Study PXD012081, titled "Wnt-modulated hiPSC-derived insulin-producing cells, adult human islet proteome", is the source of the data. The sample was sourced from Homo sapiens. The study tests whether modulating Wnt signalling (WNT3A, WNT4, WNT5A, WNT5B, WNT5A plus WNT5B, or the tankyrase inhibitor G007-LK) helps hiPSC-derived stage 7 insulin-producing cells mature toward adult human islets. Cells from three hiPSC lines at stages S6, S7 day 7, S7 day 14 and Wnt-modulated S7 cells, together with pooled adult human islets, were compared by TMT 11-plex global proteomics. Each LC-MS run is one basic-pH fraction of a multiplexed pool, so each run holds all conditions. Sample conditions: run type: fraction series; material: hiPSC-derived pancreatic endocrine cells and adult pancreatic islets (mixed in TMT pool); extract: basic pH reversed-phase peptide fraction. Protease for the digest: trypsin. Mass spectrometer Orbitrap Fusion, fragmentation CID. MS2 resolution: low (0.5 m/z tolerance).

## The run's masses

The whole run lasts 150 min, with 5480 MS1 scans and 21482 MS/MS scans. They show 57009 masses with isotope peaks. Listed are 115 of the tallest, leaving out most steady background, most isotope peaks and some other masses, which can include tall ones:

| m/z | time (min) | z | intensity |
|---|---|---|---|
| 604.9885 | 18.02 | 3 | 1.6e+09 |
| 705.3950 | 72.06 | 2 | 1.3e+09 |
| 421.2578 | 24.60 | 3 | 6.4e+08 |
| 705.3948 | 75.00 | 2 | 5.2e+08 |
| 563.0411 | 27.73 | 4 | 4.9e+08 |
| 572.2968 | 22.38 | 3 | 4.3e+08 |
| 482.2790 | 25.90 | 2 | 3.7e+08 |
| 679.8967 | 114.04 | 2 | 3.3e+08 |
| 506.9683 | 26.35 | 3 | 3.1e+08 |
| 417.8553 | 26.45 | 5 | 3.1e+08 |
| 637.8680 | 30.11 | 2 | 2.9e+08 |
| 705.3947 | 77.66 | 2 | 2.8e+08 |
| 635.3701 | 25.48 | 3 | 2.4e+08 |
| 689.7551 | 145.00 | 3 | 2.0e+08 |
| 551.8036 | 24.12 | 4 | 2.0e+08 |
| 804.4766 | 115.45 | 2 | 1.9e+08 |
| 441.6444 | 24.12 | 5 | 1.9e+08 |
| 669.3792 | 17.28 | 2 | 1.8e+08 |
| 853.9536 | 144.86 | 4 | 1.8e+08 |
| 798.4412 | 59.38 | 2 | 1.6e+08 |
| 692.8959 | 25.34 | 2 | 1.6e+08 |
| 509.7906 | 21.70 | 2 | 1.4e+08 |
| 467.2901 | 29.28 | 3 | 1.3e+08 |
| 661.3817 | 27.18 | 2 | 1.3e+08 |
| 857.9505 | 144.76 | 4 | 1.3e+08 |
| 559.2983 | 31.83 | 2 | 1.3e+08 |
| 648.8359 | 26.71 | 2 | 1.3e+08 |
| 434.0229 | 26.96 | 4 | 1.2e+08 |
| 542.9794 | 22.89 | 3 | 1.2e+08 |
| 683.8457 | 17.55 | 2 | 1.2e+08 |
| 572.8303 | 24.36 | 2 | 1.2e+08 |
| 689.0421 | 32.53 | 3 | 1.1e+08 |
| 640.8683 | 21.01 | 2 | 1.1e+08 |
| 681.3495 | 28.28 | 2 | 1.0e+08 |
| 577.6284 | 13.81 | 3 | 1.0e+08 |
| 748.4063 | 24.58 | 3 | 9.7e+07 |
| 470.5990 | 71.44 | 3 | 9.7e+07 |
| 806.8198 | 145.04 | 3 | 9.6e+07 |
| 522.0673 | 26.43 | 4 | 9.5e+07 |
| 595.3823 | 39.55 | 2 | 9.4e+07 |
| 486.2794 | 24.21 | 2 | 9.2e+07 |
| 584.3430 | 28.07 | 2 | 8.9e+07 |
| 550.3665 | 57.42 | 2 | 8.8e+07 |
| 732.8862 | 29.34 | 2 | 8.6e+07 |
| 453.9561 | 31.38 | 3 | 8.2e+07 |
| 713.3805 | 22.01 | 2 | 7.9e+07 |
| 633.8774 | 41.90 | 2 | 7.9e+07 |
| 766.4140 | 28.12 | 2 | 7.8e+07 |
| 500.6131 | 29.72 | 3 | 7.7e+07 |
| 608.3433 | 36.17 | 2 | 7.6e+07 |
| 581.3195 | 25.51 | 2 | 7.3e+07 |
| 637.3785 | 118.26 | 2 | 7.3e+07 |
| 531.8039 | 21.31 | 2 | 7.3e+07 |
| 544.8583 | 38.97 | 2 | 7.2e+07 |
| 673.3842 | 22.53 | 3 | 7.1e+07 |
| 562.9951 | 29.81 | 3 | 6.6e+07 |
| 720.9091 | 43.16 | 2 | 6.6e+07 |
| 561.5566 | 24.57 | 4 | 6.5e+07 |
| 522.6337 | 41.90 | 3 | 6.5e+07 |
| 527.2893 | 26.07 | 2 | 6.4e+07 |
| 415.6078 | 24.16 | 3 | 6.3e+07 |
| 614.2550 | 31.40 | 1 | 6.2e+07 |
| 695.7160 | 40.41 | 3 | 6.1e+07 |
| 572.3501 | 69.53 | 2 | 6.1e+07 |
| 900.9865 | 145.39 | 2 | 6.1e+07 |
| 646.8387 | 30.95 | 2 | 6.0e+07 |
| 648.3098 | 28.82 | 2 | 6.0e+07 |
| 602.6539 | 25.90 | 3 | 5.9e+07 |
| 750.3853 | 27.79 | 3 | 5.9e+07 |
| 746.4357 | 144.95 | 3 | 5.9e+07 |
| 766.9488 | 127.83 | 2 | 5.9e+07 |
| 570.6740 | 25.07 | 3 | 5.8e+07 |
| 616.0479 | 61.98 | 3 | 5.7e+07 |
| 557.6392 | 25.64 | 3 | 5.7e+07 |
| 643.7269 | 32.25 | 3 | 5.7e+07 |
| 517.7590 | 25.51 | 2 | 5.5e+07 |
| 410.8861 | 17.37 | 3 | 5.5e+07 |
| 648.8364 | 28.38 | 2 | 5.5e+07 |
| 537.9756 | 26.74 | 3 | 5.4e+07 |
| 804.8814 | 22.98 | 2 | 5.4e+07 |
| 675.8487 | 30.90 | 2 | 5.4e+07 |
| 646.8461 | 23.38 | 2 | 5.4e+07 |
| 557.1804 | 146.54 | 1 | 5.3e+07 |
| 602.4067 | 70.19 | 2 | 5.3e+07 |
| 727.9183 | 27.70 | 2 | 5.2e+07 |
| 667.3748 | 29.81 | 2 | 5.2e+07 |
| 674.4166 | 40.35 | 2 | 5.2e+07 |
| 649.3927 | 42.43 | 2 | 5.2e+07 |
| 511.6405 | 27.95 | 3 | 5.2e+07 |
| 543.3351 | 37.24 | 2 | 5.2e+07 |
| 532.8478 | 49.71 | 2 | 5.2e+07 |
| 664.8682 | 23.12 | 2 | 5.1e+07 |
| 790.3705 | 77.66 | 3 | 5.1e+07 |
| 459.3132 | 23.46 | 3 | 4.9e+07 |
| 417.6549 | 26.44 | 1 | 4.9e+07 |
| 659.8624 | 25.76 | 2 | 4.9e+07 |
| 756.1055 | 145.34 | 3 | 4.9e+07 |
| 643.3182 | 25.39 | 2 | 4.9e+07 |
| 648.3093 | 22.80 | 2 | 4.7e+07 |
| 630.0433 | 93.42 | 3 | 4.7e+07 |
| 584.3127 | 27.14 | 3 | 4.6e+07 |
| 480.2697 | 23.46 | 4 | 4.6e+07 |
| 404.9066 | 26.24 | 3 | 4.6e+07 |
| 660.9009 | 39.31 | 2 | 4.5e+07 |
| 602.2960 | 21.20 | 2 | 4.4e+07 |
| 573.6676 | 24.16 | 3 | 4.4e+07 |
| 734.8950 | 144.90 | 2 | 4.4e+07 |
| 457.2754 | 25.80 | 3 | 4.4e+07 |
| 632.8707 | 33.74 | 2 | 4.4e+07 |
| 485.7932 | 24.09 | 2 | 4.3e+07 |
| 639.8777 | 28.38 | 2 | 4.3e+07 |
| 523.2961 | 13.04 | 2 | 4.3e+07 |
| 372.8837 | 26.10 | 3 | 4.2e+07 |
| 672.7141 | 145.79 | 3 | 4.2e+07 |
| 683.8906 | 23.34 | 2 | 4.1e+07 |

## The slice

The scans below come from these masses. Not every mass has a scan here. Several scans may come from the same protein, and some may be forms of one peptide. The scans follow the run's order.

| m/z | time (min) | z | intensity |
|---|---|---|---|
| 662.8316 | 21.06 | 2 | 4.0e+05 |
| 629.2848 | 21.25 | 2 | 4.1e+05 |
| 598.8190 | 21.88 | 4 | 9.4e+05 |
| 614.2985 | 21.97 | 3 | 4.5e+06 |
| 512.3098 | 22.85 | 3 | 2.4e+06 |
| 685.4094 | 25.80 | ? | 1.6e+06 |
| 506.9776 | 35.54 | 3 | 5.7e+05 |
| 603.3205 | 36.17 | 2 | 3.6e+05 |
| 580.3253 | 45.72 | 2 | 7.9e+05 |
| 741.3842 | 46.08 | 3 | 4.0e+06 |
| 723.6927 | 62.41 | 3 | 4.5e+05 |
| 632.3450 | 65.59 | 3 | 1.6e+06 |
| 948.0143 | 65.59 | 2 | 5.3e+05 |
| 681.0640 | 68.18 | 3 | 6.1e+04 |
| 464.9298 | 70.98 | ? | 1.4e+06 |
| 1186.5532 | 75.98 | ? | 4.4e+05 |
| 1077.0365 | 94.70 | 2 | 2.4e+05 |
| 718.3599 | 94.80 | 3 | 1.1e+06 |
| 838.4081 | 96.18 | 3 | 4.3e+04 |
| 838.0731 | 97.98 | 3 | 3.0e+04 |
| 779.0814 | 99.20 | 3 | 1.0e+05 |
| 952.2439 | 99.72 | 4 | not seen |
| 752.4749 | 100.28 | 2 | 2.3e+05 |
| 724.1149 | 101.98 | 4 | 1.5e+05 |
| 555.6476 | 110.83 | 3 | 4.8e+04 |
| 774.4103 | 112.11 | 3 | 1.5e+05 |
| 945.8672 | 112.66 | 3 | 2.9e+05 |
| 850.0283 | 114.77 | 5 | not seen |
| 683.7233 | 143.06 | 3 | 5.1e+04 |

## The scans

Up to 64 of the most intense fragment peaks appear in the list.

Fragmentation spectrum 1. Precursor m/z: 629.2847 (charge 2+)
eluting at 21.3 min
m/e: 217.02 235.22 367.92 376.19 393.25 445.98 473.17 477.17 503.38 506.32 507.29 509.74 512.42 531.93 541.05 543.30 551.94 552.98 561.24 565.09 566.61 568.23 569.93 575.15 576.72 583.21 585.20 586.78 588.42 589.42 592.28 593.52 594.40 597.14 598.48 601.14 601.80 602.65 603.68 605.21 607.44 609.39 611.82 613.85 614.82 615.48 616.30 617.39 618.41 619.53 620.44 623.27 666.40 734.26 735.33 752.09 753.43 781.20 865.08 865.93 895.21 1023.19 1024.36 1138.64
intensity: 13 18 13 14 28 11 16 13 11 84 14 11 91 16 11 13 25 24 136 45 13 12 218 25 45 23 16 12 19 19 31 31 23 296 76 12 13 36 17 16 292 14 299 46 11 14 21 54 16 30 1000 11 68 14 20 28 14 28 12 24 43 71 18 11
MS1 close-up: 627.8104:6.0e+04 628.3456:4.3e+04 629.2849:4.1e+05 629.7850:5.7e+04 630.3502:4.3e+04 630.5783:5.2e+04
Likeliest peptide: (tmt)-YIC(cam)DNQDT
ID confidence: 0.99
Source protein: Albumin (ALB, P02769, Bos taurus), a common contaminant
Annotated peaks:
ion	m/z
b1	393.25
b2	506.32
b2+i	507.29
y5-17	575.15
y5	592.28
precursor-18(2+)	620.44
b3	666.40
y6	752.09
b4	781.20
b5	895.21

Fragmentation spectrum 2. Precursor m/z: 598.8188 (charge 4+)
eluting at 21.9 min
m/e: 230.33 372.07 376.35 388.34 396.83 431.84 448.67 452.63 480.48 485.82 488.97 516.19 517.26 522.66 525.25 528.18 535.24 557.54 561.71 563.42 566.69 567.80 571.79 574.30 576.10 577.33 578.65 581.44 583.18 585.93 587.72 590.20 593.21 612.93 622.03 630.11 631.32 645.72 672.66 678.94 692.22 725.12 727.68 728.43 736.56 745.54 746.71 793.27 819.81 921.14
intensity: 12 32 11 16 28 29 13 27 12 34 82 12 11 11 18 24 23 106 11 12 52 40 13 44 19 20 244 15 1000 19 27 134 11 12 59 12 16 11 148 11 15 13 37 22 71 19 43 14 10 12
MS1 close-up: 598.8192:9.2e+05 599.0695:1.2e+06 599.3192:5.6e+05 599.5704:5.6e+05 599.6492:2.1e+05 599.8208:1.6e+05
Likeliest peptide: (tmt)-EWM(ox)TQQTEHNK(tmt)EK(tmt)
ID confidence: 0.99
Source protein: ATP-dependent RNA helicase SUPV3L1, mitochondrial (SUPV3L1, Q8IYB8)
Annotated peaks:
ion	m/z
y3(2+)	431.84
y4(2+)	488.97
y5(2+)	557.54
b7-18(2+)	566.69
y6(2+)	622.03
y7(2+)	672.66
y8(2+)	736.56

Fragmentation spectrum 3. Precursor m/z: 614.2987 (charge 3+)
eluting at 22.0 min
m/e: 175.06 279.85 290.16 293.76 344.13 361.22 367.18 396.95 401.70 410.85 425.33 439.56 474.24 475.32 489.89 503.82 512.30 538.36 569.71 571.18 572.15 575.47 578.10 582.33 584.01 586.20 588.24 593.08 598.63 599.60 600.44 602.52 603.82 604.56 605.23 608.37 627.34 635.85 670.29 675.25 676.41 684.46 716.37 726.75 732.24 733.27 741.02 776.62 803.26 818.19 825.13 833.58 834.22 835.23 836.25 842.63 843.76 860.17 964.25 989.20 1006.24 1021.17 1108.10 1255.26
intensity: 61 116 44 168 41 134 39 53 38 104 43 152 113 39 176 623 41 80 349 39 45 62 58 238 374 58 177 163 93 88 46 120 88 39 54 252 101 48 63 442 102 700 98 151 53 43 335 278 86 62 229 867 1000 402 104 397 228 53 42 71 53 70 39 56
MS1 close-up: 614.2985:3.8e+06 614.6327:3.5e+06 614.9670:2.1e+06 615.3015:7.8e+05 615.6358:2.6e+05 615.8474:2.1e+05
Likeliest peptide: (tmt)-RAEFSGEC(cam)SNLADR
ID confidence: 0.99
Source protein: Beta-crystallin B1 (CRYBB1, P53674)
Annotated peaks:
ion	m/z
y1	175.06
y2	290.16
b3(2+)	293.76
y3-17	344.13
y3	361.22
b4(2+)	367.18
b5(2+)	410.85
b6(2+)	439.56
y4	474.24
y4+i	475.32
b7(2+)	503.82
y5-17	571.18
b8(2+)	584.01
b3	586.20
y5	588.24
precursor-18(3+)	608.37
b9(2+)	627.34
y6	675.25
y6+i	676.41
b10(2+)	684.46
b4-17	716.37
b11(2+)	741.02
b12(2+)	776.62
b13(2+)	834.22
y8	964.25

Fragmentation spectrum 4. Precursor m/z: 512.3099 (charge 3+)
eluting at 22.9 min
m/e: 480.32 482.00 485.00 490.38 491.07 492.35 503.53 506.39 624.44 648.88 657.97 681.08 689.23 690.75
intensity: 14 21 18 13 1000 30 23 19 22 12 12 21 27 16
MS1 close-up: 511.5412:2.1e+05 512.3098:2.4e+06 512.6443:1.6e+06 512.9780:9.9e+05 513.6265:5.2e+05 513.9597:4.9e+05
Likeliest peptide: (tmt)-K(tmt)M(ox)GQLASGIR
ID confidence: 0.90
Source protein: Utrophin (UTRN, P46939)
Annotated peaks:
ion	m/z
b8(2+)	624.44
b9(2+)	681.08

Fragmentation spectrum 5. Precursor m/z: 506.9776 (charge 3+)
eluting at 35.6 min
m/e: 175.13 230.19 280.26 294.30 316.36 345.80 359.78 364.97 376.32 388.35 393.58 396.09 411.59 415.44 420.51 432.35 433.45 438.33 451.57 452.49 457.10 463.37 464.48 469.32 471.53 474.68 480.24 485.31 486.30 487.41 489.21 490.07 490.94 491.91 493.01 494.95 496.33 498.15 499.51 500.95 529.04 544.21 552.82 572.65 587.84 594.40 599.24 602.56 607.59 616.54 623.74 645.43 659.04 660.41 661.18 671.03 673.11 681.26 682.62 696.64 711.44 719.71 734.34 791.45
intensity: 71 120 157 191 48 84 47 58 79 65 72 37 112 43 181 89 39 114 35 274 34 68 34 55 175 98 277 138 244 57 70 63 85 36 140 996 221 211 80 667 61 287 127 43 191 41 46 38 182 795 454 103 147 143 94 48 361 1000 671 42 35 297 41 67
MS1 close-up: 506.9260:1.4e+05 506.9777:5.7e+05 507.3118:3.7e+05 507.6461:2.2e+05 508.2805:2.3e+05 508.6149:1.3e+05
Likeliest peptide: (tmt)-K(tmt)MGQLASGIR
ID confidence: 0.98
Source protein: Utrophin (UTRN, P46939)
Annotated peaks:
ion	m/z
y1	175.13
b1(2+)	294.30
y4	432.35
b4(2+)	452.49
precursor-18(3+)	500.95
b6(2+)	544.21
b7(2+)	587.84
b8-18(2+)	607.59
b8(2+) or y6	616.54
b9(2+)	673.11

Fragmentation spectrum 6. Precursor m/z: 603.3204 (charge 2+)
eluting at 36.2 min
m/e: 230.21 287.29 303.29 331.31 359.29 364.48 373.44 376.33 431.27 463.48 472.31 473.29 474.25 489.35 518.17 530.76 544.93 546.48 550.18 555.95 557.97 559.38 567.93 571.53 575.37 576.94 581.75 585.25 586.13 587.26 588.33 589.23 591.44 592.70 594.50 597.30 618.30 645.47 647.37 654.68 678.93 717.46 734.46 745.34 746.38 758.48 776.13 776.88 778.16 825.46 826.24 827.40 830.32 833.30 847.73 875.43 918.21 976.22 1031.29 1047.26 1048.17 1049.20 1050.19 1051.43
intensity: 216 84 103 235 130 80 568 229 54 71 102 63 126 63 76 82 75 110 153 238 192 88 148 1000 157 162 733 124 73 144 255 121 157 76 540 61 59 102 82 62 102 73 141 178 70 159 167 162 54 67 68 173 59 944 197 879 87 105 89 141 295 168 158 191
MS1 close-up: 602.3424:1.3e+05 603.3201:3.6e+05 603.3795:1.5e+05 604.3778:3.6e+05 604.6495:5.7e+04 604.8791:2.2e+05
Likeliest peptide: (tmt)-TPC(cam)GLC(cam)LR
ID confidence: 0.99
Source protein: Histone-lysine N-methyltransferase SETDB1 (SETDB1, Q15047)
Annotated peaks:
ion	m/z
a1	303.29
b1	331.31
y3-17	431.27
b3	588.33
b3+i	589.23
precursor-18(2+)	594.50
y5	618.30
b4	645.47
b5	758.48
y7	875.43

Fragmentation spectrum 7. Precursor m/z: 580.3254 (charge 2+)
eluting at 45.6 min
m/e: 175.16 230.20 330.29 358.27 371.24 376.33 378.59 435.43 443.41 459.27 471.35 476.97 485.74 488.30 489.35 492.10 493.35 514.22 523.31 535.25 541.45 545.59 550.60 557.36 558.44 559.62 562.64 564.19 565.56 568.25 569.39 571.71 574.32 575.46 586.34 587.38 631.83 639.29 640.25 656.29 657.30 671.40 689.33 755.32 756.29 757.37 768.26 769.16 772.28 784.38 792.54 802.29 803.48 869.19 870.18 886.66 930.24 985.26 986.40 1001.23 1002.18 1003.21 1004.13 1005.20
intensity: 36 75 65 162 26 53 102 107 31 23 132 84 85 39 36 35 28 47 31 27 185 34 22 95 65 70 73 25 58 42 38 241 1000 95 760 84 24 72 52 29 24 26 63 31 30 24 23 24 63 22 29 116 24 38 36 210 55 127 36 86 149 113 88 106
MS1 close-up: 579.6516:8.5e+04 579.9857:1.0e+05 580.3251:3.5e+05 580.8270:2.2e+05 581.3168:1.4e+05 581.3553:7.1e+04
Likeliest peptide: (tmt)-QLDWNVR
ID confidence: 0.99
Source protein: Ceramide synthase 5 (CERS5, Q8N5B7)
Annotated peaks:
ion	m/z
y1	175.16
a1	330.29
b1	358.27
y3-17	371.24
a2	443.41
b2	471.35
y4-17	557.36
b3-18	568.25
y4	574.32
y4+i	575.46
b3	586.34
b3+i	587.38
y5-18	671.40
y5	689.33
b4-17	755.32
y6-18	784.38
y6	802.29
y6+i	803.48

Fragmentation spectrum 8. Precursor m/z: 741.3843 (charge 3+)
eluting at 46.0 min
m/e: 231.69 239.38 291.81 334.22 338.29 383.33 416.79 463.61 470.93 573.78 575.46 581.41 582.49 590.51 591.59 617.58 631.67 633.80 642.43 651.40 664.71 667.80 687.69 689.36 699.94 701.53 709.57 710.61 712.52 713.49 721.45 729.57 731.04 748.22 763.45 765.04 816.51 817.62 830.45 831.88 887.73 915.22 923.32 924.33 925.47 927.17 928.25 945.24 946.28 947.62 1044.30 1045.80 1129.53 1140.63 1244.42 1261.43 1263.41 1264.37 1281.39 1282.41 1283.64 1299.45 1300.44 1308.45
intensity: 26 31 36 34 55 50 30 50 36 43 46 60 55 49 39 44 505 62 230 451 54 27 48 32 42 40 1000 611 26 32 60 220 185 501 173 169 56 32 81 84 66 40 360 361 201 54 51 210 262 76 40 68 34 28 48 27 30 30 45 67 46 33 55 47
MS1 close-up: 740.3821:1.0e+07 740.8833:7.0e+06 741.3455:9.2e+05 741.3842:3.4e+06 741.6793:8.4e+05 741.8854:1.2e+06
Likeliest peptide: no peptide assigned

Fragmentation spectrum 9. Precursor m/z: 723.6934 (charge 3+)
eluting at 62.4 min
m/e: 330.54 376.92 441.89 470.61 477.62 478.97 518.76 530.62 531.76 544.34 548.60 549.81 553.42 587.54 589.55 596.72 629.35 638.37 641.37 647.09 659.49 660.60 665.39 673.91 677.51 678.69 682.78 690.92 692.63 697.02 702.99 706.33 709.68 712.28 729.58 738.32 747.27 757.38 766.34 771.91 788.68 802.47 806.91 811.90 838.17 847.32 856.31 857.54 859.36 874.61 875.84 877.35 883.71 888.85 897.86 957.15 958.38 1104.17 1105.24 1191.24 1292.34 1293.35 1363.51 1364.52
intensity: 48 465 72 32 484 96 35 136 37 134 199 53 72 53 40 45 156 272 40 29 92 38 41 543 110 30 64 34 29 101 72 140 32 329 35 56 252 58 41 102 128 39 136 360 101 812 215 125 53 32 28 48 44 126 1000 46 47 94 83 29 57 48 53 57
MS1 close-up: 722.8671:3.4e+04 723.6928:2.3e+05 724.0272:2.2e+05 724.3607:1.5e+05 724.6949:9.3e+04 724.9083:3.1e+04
Likeliest peptide: (tmt)-C(cam)YGFVTM(ox)STAEEATK(tmt)
ID confidence: 0.99
Source protein: Scaffold attachment factor B1 (SAFB, Q15424)
Annotated peaks:
ion	m/z
y2	477.62
y3-18	530.62
y3-18+i	531.76
y3	548.60
b2	553.42
b8-18(2+)	587.54
b9(2+)	647.09
y4-18	659.49
y4	677.51
y4+i	678.69
b11(2+)	747.27
b4	757.38
y5-18	788.68
b12-18(2+)	802.47
b13-18(2+)	838.17
b13(2+)	847.32
b14-18(2+)	888.85
b14(2+)	897.86

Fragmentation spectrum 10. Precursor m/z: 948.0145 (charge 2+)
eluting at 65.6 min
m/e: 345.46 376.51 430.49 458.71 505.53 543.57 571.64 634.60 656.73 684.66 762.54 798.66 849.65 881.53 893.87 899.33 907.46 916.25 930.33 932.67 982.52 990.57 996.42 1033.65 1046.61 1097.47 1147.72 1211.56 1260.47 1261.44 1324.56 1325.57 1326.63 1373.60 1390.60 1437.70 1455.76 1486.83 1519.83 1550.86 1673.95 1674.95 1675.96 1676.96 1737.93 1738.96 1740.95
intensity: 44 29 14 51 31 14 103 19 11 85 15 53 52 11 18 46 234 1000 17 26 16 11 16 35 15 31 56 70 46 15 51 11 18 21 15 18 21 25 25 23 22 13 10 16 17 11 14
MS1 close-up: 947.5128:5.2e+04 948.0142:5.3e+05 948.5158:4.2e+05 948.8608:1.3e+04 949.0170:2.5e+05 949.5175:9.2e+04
Likeliest peptide: (tmt)-DLLLNTM(ox)SQEEK(tmt)
ID confidence: 0.99
Source protein: DNA-dependent protein kinase catalytic subunit (PRKDC, P78527)
Annotated peaks:
ion	m/z
b1	345.46
y1	376.51
b2	458.71
y2	505.53
b3	571.64
y3	634.60
b4	684.66
b5	798.66
y5	849.65
y7	1097.47
y8	1211.56
b11	1519.83
y11	1550.86

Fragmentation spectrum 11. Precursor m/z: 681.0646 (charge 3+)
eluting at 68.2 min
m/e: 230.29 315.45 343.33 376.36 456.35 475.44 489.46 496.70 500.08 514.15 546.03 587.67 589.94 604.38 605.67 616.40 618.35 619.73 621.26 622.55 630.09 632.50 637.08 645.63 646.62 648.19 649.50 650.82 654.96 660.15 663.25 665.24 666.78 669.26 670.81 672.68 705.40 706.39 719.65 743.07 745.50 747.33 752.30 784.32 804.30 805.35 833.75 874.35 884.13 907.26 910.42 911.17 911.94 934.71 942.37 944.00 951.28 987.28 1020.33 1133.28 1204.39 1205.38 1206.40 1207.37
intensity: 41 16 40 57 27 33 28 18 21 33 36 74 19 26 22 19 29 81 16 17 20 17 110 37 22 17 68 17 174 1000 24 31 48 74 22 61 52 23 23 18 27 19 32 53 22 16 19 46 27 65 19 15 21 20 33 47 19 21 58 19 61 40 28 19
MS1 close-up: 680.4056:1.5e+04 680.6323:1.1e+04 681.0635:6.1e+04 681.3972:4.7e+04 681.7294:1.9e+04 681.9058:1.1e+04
Likeliest peptide: (tmt)-K(tmt)M(ox)PC(cam)VFVTEVK(tmt)
ID confidence: 0.99
Source protein: RNA ligase 1 (RLIG1, Q8N999)
Annotated peaks:
ion	m/z
y1	376.36
y2	475.44
b5(2+)	546.03
y3	604.38
b6(2+)	619.73
b7-18(2+)	660.15
y4	705.40
y4+i	706.39

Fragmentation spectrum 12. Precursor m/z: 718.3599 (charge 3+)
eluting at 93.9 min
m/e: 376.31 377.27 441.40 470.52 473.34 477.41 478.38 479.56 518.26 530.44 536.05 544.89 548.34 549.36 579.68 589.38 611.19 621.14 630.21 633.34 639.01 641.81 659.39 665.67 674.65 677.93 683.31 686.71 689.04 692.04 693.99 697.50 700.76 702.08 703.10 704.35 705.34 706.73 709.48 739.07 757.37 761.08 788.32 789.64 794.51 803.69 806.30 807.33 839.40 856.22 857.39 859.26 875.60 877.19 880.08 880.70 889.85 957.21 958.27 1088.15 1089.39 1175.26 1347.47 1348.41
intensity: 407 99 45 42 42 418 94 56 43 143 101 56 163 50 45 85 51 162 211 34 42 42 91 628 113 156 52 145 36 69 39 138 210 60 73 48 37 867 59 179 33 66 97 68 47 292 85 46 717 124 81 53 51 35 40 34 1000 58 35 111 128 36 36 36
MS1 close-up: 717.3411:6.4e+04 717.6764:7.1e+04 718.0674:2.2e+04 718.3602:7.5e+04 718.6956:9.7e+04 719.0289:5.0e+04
Relative to scan 9, this peptide measures about 16.00 Da lighter. Shared peaks include scan 9's b4, y2 and y3. Moved by the same mass, divided by the ion's charge: that scan's b9(2+) to 639.01, b11(2+) to 739.07, b14(2+) to 889.85.
Likeliest peptide: (tmt)-C(cam)YGFVTMSTAEEATK(tmt)
ID confidence: 0.99
Source protein: Scaffold attachment factor B1 (SAFB, Q15424)
Annotated peaks:
ion	m/z
y1	376.31
y1+i	377.27
y2	477.41
y2+i	478.38
y3-18	530.44
b7(2+)	544.89
y3	548.34
y3+i	549.36
b9(2+)	639.01
y4-18	659.39
b10-18(2+)	665.67
b10(2+)	674.65
b11(2+)	739.07
b4	757.37
y5-18	788.32
b12-18(2+)	794.51
b12(2+)	803.69
y5	806.30
y5+i	807.33
b5	856.22
b5+i	857.39
b14(2+)	889.85
b10	1347.47
b10+i	1348.41

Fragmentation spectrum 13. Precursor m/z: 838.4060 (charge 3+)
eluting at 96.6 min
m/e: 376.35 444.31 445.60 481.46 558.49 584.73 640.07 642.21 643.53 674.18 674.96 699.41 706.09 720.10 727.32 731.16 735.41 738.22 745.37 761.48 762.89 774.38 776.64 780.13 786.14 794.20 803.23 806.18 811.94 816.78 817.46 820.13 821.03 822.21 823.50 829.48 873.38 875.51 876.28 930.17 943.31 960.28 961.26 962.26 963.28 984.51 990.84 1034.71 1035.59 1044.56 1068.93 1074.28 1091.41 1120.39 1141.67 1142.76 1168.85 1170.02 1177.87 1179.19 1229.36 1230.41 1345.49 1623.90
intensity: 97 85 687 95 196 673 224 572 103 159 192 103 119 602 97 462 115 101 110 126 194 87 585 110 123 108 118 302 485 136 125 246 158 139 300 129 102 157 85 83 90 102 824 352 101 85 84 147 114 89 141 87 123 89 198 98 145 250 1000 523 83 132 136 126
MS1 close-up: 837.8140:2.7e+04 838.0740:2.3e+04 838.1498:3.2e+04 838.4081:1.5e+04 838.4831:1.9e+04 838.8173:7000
Likeliest peptide: (tmt)-LHYPM(ox)VEYC(cam)IPTTSGEDVR selected as M+1
ID confidence: 0.90
Close rivals: (tmt)-LHYP(ox)MVEYC(cam)IPTTSGEDVR selected as M+1 (prob. 0.10)
Source protein: Utrophin (UTRN, P46939)
Annotated peaks, assuming the first:
ion	m/z
b5(2+)	444.31
y9(2+)	481.46
b7(2+)	558.49
b8(2+)	640.07
b3	643.53
y12(2+)	699.41
b9(2+)	720.10
y7-18	745.37
b10(2+)	776.64
b12(2+)	875.51
y9	961.26
y9+i	962.26
b17(2+)	1120.39
b18(2+)	1170.02

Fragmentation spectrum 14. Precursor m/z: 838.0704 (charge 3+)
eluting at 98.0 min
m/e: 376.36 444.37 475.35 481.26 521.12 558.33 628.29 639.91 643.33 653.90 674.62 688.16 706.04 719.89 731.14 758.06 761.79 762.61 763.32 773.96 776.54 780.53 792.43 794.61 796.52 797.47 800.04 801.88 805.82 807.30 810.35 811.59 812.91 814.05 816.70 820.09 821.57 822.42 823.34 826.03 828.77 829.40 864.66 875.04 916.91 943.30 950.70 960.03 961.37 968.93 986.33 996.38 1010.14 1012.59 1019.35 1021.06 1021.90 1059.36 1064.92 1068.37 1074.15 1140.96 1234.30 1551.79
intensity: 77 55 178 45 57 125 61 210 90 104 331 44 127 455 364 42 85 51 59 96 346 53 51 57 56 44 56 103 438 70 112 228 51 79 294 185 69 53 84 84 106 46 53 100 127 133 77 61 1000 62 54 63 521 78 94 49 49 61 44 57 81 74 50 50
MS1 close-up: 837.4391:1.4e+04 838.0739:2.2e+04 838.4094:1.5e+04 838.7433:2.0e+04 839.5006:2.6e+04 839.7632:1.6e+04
Likeliest peptide: (tmt)-LHYPM(ox)VEYC(cam)IPTTSGEDVR
ID confidence: 0.99
Source protein: Utrophin (UTRN, P46939)
Annotated peaks:
ion	m/z
b5(2+)	444.37
y9(2+)	481.26
b7(2+) or y5-17	558.33
b8(2+)	639.91
b3	643.33
b9(2+)	719.89
y7	763.32
b10(2+)	776.54
b13-18(2+)	916.91
y9	961.37
b10	1551.79

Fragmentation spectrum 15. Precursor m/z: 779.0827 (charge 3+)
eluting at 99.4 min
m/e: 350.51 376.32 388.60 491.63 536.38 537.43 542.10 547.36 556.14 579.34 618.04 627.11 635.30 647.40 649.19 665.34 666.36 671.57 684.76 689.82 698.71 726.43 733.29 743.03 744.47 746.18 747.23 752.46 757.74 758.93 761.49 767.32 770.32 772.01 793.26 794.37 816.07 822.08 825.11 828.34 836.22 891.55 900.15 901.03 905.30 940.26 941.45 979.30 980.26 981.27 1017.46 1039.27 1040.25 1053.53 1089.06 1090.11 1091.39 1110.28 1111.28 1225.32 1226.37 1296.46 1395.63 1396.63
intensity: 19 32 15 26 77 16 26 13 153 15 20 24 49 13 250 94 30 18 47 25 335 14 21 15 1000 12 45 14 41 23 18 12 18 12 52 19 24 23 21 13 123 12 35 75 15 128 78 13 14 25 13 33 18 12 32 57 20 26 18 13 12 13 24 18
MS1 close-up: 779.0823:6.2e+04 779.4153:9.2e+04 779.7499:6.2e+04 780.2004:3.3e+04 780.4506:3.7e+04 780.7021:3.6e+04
Likeliest peptide: (tmt)-LRAEGPQEWVFQEC(cam)K(tmt)
ID confidence: 0.99
Source protein: Insulin-degrading enzyme (IDE, P14735)
Annotated peaks:
ion	m/z
y1	376.32
y2	536.38
y2+i	537.43
b8(2+)	556.14
b9(2+)	649.19
y3	665.34
y3+i	666.36
b10(2+)	698.71
y4	793.26
y4+i	794.37
b12(2+) or b6-17	836.22
y5	940.26
y5+i	941.45
b7	981.27
y6	1039.27
y6+i	1040.25
b10	1395.63
b10+i	1396.63

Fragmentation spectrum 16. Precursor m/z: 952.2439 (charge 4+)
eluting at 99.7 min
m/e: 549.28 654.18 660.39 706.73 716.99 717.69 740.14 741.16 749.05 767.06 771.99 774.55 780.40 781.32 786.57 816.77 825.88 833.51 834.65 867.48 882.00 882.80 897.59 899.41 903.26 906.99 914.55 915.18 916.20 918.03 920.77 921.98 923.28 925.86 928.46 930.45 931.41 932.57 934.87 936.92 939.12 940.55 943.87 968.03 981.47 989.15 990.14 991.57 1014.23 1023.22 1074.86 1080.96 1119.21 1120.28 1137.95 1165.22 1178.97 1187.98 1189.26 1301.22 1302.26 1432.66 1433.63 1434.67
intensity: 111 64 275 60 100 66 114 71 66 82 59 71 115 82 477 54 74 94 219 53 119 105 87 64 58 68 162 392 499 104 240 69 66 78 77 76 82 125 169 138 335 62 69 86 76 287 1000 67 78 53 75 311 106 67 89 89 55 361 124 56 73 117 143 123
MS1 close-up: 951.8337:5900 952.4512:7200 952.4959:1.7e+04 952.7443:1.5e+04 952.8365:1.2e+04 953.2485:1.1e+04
Likeliest peptide: (tmt)-K(tmt)AEFPSSGSNSVLNTPPTTPESPSSVTVTEGSR
ID confidence: 0.90
Source protein: AT-rich interactive domain-containing protein 4B (ARID4B, Q4LE39)
Annotated peaks:
ion	m/z
y5	549.28
y14(2+)	716.99
b13(2+)	882.00
y18(2+)	915.18
b14(2+)	939.12
b19(2+)	1187.98
y14	1432.66

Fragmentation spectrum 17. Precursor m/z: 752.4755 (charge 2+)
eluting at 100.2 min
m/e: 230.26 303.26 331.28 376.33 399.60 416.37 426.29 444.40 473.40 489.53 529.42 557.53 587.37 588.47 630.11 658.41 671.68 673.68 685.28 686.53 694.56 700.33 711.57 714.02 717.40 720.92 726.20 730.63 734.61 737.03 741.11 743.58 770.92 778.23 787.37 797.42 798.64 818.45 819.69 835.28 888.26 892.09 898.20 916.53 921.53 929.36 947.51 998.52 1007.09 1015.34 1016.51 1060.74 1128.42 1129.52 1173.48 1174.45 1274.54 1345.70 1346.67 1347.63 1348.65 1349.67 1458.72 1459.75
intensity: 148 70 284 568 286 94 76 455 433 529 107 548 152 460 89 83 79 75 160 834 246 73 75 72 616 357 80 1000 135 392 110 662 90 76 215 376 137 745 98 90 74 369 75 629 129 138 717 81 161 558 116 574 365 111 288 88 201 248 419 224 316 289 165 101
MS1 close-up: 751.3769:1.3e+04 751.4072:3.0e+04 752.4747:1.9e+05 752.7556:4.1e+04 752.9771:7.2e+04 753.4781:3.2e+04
Likeliest peptide: (tmt)-TLLETEVIK(tmt)
ID confidence: 0.99
Source protein: AP-4 complex subunit sigma-1 (AP4S1, Q9Y587)
Annotated peaks:
ion	m/z
a1	303.26
b1	331.28
y1	376.33
a2	416.37
b2-18	426.29
b2	444.40
y2	489.53
a3	529.42
b3	557.53
y8(2+)	587.37
y3	588.47
a4	658.41
b4	686.53
y4-17	700.33
y4	717.40
precursor-18(2+)	743.58
b5	787.37
y5	818.45
b6	916.53
y6	947.51
y7	1060.74

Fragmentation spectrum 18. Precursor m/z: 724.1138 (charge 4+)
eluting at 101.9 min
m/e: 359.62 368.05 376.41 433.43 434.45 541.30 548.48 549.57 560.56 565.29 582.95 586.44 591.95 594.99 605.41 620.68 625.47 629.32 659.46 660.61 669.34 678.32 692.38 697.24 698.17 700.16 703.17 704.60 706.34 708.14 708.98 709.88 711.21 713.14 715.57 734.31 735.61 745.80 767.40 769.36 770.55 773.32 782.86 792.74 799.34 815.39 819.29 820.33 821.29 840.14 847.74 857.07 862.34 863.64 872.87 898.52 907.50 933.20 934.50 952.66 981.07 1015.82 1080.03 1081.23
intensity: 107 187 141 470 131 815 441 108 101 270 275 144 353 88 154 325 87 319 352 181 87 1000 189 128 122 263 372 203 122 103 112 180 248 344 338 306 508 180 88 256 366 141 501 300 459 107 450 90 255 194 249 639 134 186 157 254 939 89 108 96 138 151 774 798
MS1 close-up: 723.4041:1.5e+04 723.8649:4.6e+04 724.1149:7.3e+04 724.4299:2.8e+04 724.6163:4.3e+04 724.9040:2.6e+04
Likeliest peptide: (tmt)-TQTVC(cam)NFTDGALVQHQ(deam)EWDGK(tmt)
ID confidence: 0.60
Close rivals: (tmt)-TQTVC(cam)NFTDGALVQHQEWDGK(tmt) selected as M+1 (prob. 0.20); (tmt)-TQTVC(cam)NFTDGALVQ(deam)HQEWDGK(tmt) (prob. 0.10)
Source protein: Fatty acid-binding protein 5 (FABP5, Q01469) (or a close relative)
Annotated peaks, assuming the first:
ion	m/z
y1	376.41
y2	433.43
y2+i	434.45
y3	548.48
y3+i	549.57
b3	560.56
b4	659.46
b4+i	660.61
b11(2+)	713.14
y4	734.31
y10(2+)	735.61
b12(2+)	769.36
y12(2+)	799.34
b13(2+) or b5	819.29
y13(2+)	857.07
y5	863.64
y14(2+)	907.50
y15(2+)	981.07

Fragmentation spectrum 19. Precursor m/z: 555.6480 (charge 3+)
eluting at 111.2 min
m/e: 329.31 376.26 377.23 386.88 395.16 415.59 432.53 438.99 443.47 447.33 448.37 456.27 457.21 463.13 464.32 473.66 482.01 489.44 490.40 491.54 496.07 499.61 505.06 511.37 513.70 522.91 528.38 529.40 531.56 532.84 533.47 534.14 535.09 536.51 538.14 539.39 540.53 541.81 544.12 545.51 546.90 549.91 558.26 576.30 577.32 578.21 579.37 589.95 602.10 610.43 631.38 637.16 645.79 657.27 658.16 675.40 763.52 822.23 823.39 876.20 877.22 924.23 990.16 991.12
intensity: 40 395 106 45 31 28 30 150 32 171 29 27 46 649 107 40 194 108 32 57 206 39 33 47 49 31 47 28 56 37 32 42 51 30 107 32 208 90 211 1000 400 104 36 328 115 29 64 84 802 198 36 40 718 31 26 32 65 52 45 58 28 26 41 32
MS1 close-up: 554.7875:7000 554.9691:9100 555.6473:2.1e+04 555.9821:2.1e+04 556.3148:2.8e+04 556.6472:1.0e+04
Likeliest peptide: (tmt)-DTMDAINVLSK(tmt)
ID confidence: 0.99
Source protein: Pseudouridylate synthase 7 homolog (PUS7, Q96PZ0)
Annotated peaks:
ion	m/z
y1	376.26
y1+i	377.23
b6(2+)	438.99
y2	463.13
y2+i	464.32
b7(2+)	496.07
b8(2+)	545.51
precursor-18(3+)	549.91
y3	576.30
b9(2+)	602.10
y9(2+)	610.43
b10(2+)	645.79
y4	675.40

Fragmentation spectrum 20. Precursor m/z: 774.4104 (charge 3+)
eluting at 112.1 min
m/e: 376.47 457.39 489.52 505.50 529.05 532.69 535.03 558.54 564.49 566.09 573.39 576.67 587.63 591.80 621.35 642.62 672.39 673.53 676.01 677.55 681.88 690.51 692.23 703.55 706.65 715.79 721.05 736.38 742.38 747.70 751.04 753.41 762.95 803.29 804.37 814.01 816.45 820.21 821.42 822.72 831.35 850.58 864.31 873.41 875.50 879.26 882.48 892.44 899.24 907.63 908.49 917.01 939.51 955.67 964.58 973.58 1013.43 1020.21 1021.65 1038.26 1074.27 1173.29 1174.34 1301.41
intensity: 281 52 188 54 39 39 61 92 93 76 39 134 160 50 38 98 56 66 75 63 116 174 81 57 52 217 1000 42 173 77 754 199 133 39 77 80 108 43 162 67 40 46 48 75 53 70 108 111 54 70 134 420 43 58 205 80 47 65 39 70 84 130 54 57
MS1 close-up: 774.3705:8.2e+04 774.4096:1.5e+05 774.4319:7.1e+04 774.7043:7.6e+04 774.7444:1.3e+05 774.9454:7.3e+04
Likeliest peptide: (tmt)-NITGTDDQVQQAMNSLK(tmt)
ID confidence: 0.99
Source protein: Pseudouridylate synthase 7 homolog (PUS7, Q96PZ0)
Annotated peaks:
ion	m/z
y1	376.47
b2	457.39
y2	489.52
b3 or y3-18	558.54
y3	576.67
b9(2+)	587.63
b10-18(2+)	642.62
y4-17	673.53
y4	690.51
b11(2+)	715.79
b12(2+)	751.04
b13(2+)	816.45
y5	821.42
y14(2+)	882.48
y6	892.44
b15(2+)	917.01
b16-18(2+)	964.58
b16(2+)	973.58

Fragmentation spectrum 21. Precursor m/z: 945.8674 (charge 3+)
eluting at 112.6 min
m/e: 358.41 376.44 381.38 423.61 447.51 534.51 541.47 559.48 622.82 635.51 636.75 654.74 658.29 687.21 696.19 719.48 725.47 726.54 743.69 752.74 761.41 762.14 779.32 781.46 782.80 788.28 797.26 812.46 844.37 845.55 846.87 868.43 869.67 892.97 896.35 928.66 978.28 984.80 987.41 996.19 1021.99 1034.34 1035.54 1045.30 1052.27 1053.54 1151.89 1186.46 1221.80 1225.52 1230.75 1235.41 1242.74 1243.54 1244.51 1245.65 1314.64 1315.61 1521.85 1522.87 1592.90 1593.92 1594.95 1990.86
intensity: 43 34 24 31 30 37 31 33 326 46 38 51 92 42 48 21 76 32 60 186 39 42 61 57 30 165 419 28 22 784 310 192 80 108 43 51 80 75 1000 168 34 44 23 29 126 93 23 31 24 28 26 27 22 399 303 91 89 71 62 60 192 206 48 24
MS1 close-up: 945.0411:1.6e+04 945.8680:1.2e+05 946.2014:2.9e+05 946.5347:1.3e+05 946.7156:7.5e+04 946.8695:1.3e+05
Likeliest peptide: (tmt)-GAPPAGTSPSPGTTLAPTTVPITSAK(tmt)
ID confidence: 0.99
Source protein: Beta-crystallin B1 (CRYBB1, P53674)
Annotated peaks:
ion	m/z
y10(2+)	622.82
y4	635.51
y11(2+)	658.29
b15(2+)	761.41
b7	781.46
b16-18(2+) or b16-17(2+)	788.28
b16(2+)	797.26
y6 or b17(2+)	845.55
b8	868.43
y16(2+)	892.97
y18(2+)	984.80
b20-18(2+)	987.41
b20(2+)	996.19
b10	1052.27
b23(2+)	1151.89
b25-18(2+)	1221.80
y10	1243.54
y10+i	1244.51
y11	1314.64
y11+i	1315.61
b15	1521.85
b15+i	1522.87
b16	1592.90
b16+i	1593.92
b20	1990.86

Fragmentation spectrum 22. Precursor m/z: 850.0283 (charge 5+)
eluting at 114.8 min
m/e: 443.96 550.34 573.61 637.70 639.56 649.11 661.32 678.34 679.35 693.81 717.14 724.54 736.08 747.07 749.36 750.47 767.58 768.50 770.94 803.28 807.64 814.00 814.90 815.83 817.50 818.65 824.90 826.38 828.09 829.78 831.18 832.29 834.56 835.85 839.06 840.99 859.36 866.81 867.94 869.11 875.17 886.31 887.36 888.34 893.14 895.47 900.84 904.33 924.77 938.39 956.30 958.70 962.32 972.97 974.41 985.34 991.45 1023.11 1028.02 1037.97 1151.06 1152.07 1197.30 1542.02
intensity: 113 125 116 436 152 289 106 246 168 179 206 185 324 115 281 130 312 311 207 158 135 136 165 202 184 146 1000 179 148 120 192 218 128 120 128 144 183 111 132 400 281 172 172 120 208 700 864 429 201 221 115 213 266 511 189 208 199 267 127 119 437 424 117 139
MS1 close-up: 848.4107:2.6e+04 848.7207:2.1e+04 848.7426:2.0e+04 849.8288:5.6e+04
Likeliest peptide: (tmt)-K(tmt)LAEEEDLFDSAHPEEGDLDLASESTAHAQSSK(tmt) selected as M+2
ID confidence: 0.98
Source protein: Scaffold attachment factor B1 (SAFB, Q15424) (or a close relative)
Annotated peaks:
ion	m/z
y6(2+)	443.96
y3	550.34
b7(2+) or y10(2+)	637.70
y4-17	661.32
y4	678.34
b8(2+)	693.81
y5	749.36
y5+i	750.47
b9(2+)	767.58
b10(2+)	824.90
y6	886.31
b20(3+) or b4	900.84
b12(2+) or y24(3+)	904.33
b21(3+)	938.39
y18(2+)	1037.97
y20(2+)	1151.06

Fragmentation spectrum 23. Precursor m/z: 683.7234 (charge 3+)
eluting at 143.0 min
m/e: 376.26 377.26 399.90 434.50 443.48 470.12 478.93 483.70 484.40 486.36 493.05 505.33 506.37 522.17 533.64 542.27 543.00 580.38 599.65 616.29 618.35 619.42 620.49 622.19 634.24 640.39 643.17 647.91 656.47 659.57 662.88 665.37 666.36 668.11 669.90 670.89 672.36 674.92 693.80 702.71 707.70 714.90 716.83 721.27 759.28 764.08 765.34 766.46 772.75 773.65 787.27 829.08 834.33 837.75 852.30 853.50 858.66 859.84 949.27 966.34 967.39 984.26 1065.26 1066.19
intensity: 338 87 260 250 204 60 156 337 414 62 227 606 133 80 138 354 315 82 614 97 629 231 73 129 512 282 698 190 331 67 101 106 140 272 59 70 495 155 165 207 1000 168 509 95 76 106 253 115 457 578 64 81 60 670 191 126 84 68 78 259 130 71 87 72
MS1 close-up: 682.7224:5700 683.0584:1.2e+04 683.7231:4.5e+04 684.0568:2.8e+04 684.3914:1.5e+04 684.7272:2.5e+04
Likeliest peptide: (tmt)-NVHFASVVNSFIEK(tmt)
ID confidence: 0.99
Source protein: Nucleotide triphosphate diphosphatase NUDT15 (NUDT15, Q9NV35)
Annotated peaks:
ion	m/z
y1	376.26
y1+i	377.26
b5(2+)	399.90
b6(2+) or b2	443.48
y6(2+) or b7-18(2+)	483.70
b7(2+)	493.05
y2	505.33
y2+i	506.37
b8(2+)	542.27
b3	580.38
b9(2+)	599.65
y3	618.35
y3+i	619.42
b10(2+)	643.17
b11(2+)	716.83
b12-18(2+)	764.08
y4	765.34
y4+i	766.46
b12(2+)	772.75
y5-18	834.33
b13(2+)	837.75
y5	852.30

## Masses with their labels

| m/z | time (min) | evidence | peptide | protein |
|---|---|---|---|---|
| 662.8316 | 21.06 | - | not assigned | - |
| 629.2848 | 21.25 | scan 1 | (tmt)-YIC(cam)DNQDT | ALB of Bos taurus, a contaminant |
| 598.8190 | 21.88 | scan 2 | (tmt)-EWM(ox)TQQTEHNK(tmt)EK(tmt) | SUPV3L1 |
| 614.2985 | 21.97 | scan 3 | (tmt)-RAEFSGEC(cam)SNLADR | CRYBB1 |
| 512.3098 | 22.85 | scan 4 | (tmt)-K(tmt)M(ox)GQLASGIR | UTRN |
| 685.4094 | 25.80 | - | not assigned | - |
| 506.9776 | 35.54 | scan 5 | (tmt)-K(tmt)MGQLASGIR | UTRN |
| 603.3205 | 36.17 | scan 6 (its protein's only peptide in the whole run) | (tmt)-TPC(cam)GLC(cam)LR | SETDB1 (rests on one peptide) |
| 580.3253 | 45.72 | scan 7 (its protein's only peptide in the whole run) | (tmt)-QLDWNVR | CERS5 (rests on one peptide) |
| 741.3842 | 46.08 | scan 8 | not assigned | - |
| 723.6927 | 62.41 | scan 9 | (tmt)-C(cam)YGFVTM(ox)STAEEATK(tmt) | SAFB |
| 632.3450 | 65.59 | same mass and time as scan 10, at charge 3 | (tmt)-DLLLNTM(ox)SQEEK(tmt) | PRKDC |
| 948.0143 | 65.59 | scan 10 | (tmt)-DLLLNTM(ox)SQEEK(tmt) | PRKDC |
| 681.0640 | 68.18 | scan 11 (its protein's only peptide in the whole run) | (tmt)-K(tmt)M(ox)PC(cam)VFVTEVK(tmt) | RLIG1 (rests on one peptide) |
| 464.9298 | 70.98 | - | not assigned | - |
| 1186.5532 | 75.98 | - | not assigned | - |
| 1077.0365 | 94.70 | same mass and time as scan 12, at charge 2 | (tmt)-C(cam)YGFVTMSTAEEATK(tmt) | SAFB |
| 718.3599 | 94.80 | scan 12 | (tmt)-C(cam)YGFVTMSTAEEATK(tmt) | SAFB |
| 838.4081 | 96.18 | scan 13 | (tmt)-LHYPM(ox)VEYC(cam)IPTTSGEDVR selected as M+1 (site uncertain) | UTRN |
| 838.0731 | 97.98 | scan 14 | (tmt)-LHYPM(ox)VEYC(cam)IPTTSGEDVR | UTRN |
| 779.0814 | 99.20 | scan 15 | (tmt)-LRAEGPQEWVFQEC(cam)K(tmt) | IDE |
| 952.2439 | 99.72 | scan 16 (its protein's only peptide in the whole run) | (tmt)-K(tmt)AEFPSSGSNSVLNTPPTTPESPSSVTVTEGSR | ARID4B (rests on one peptide) |
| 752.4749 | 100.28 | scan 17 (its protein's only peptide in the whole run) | (tmt)-TLLETEVIK(tmt) | AP4S1 (rests on one peptide) |
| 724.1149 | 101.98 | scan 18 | (tmt)-TQTVC(cam)NFTDGALVQHQ(deam)EWDGK(tmt) (modification uncertain) | FABP5 (or a close relative) |
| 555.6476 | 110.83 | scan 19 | (tmt)-DTMDAINVLSK(tmt) | PUS7 |
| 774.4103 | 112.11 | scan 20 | (tmt)-NITGTDDQVQQAMNSLK(tmt) | PUS7 |
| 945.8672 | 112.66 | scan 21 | (tmt)-GAPPAGTSPSPGTTLAPTTVPITSAK(tmt) | CRYBB1 |
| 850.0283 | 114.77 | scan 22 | (tmt)-K(tmt)LAEEEDLFDSAHPEEGDLDLASESTAHAQSSK(tmt) selected as M+2 | SAFB (or a close relative) |
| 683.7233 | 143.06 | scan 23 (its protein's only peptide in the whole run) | (tmt)-NVHFASVVNSFIEK(tmt) | NUDT15 (rests on one peptide) |

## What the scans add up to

- Scans 3 and 21: 2 peptides of Beta-crystallin B1 (CRYBB1, P53674). These scans cover residues 25-50 and 73-86 of its 252 residues.
- Scans 4, 5, 13 and 14: 2 peptides of Utrophin (UTRN, P46939). These scans cover residues 1855-1864 and 3109-3127 of its 3433 residues.
- Scans 9, 12 and 22: 2 peptides of Scaffold attachment factor B1 (SAFB, Q15424). These scans cover residues 253-285 and 448-462 of its 915 residues. 1 of the peptides could also come from a close relative.
- Scans 19 and 20: 2 peptides of Pseudouridylate synthase 7 homolog (PUS7, Q96PZ0). These scans cover residues 268-278 and 351-367 of its 661 residues.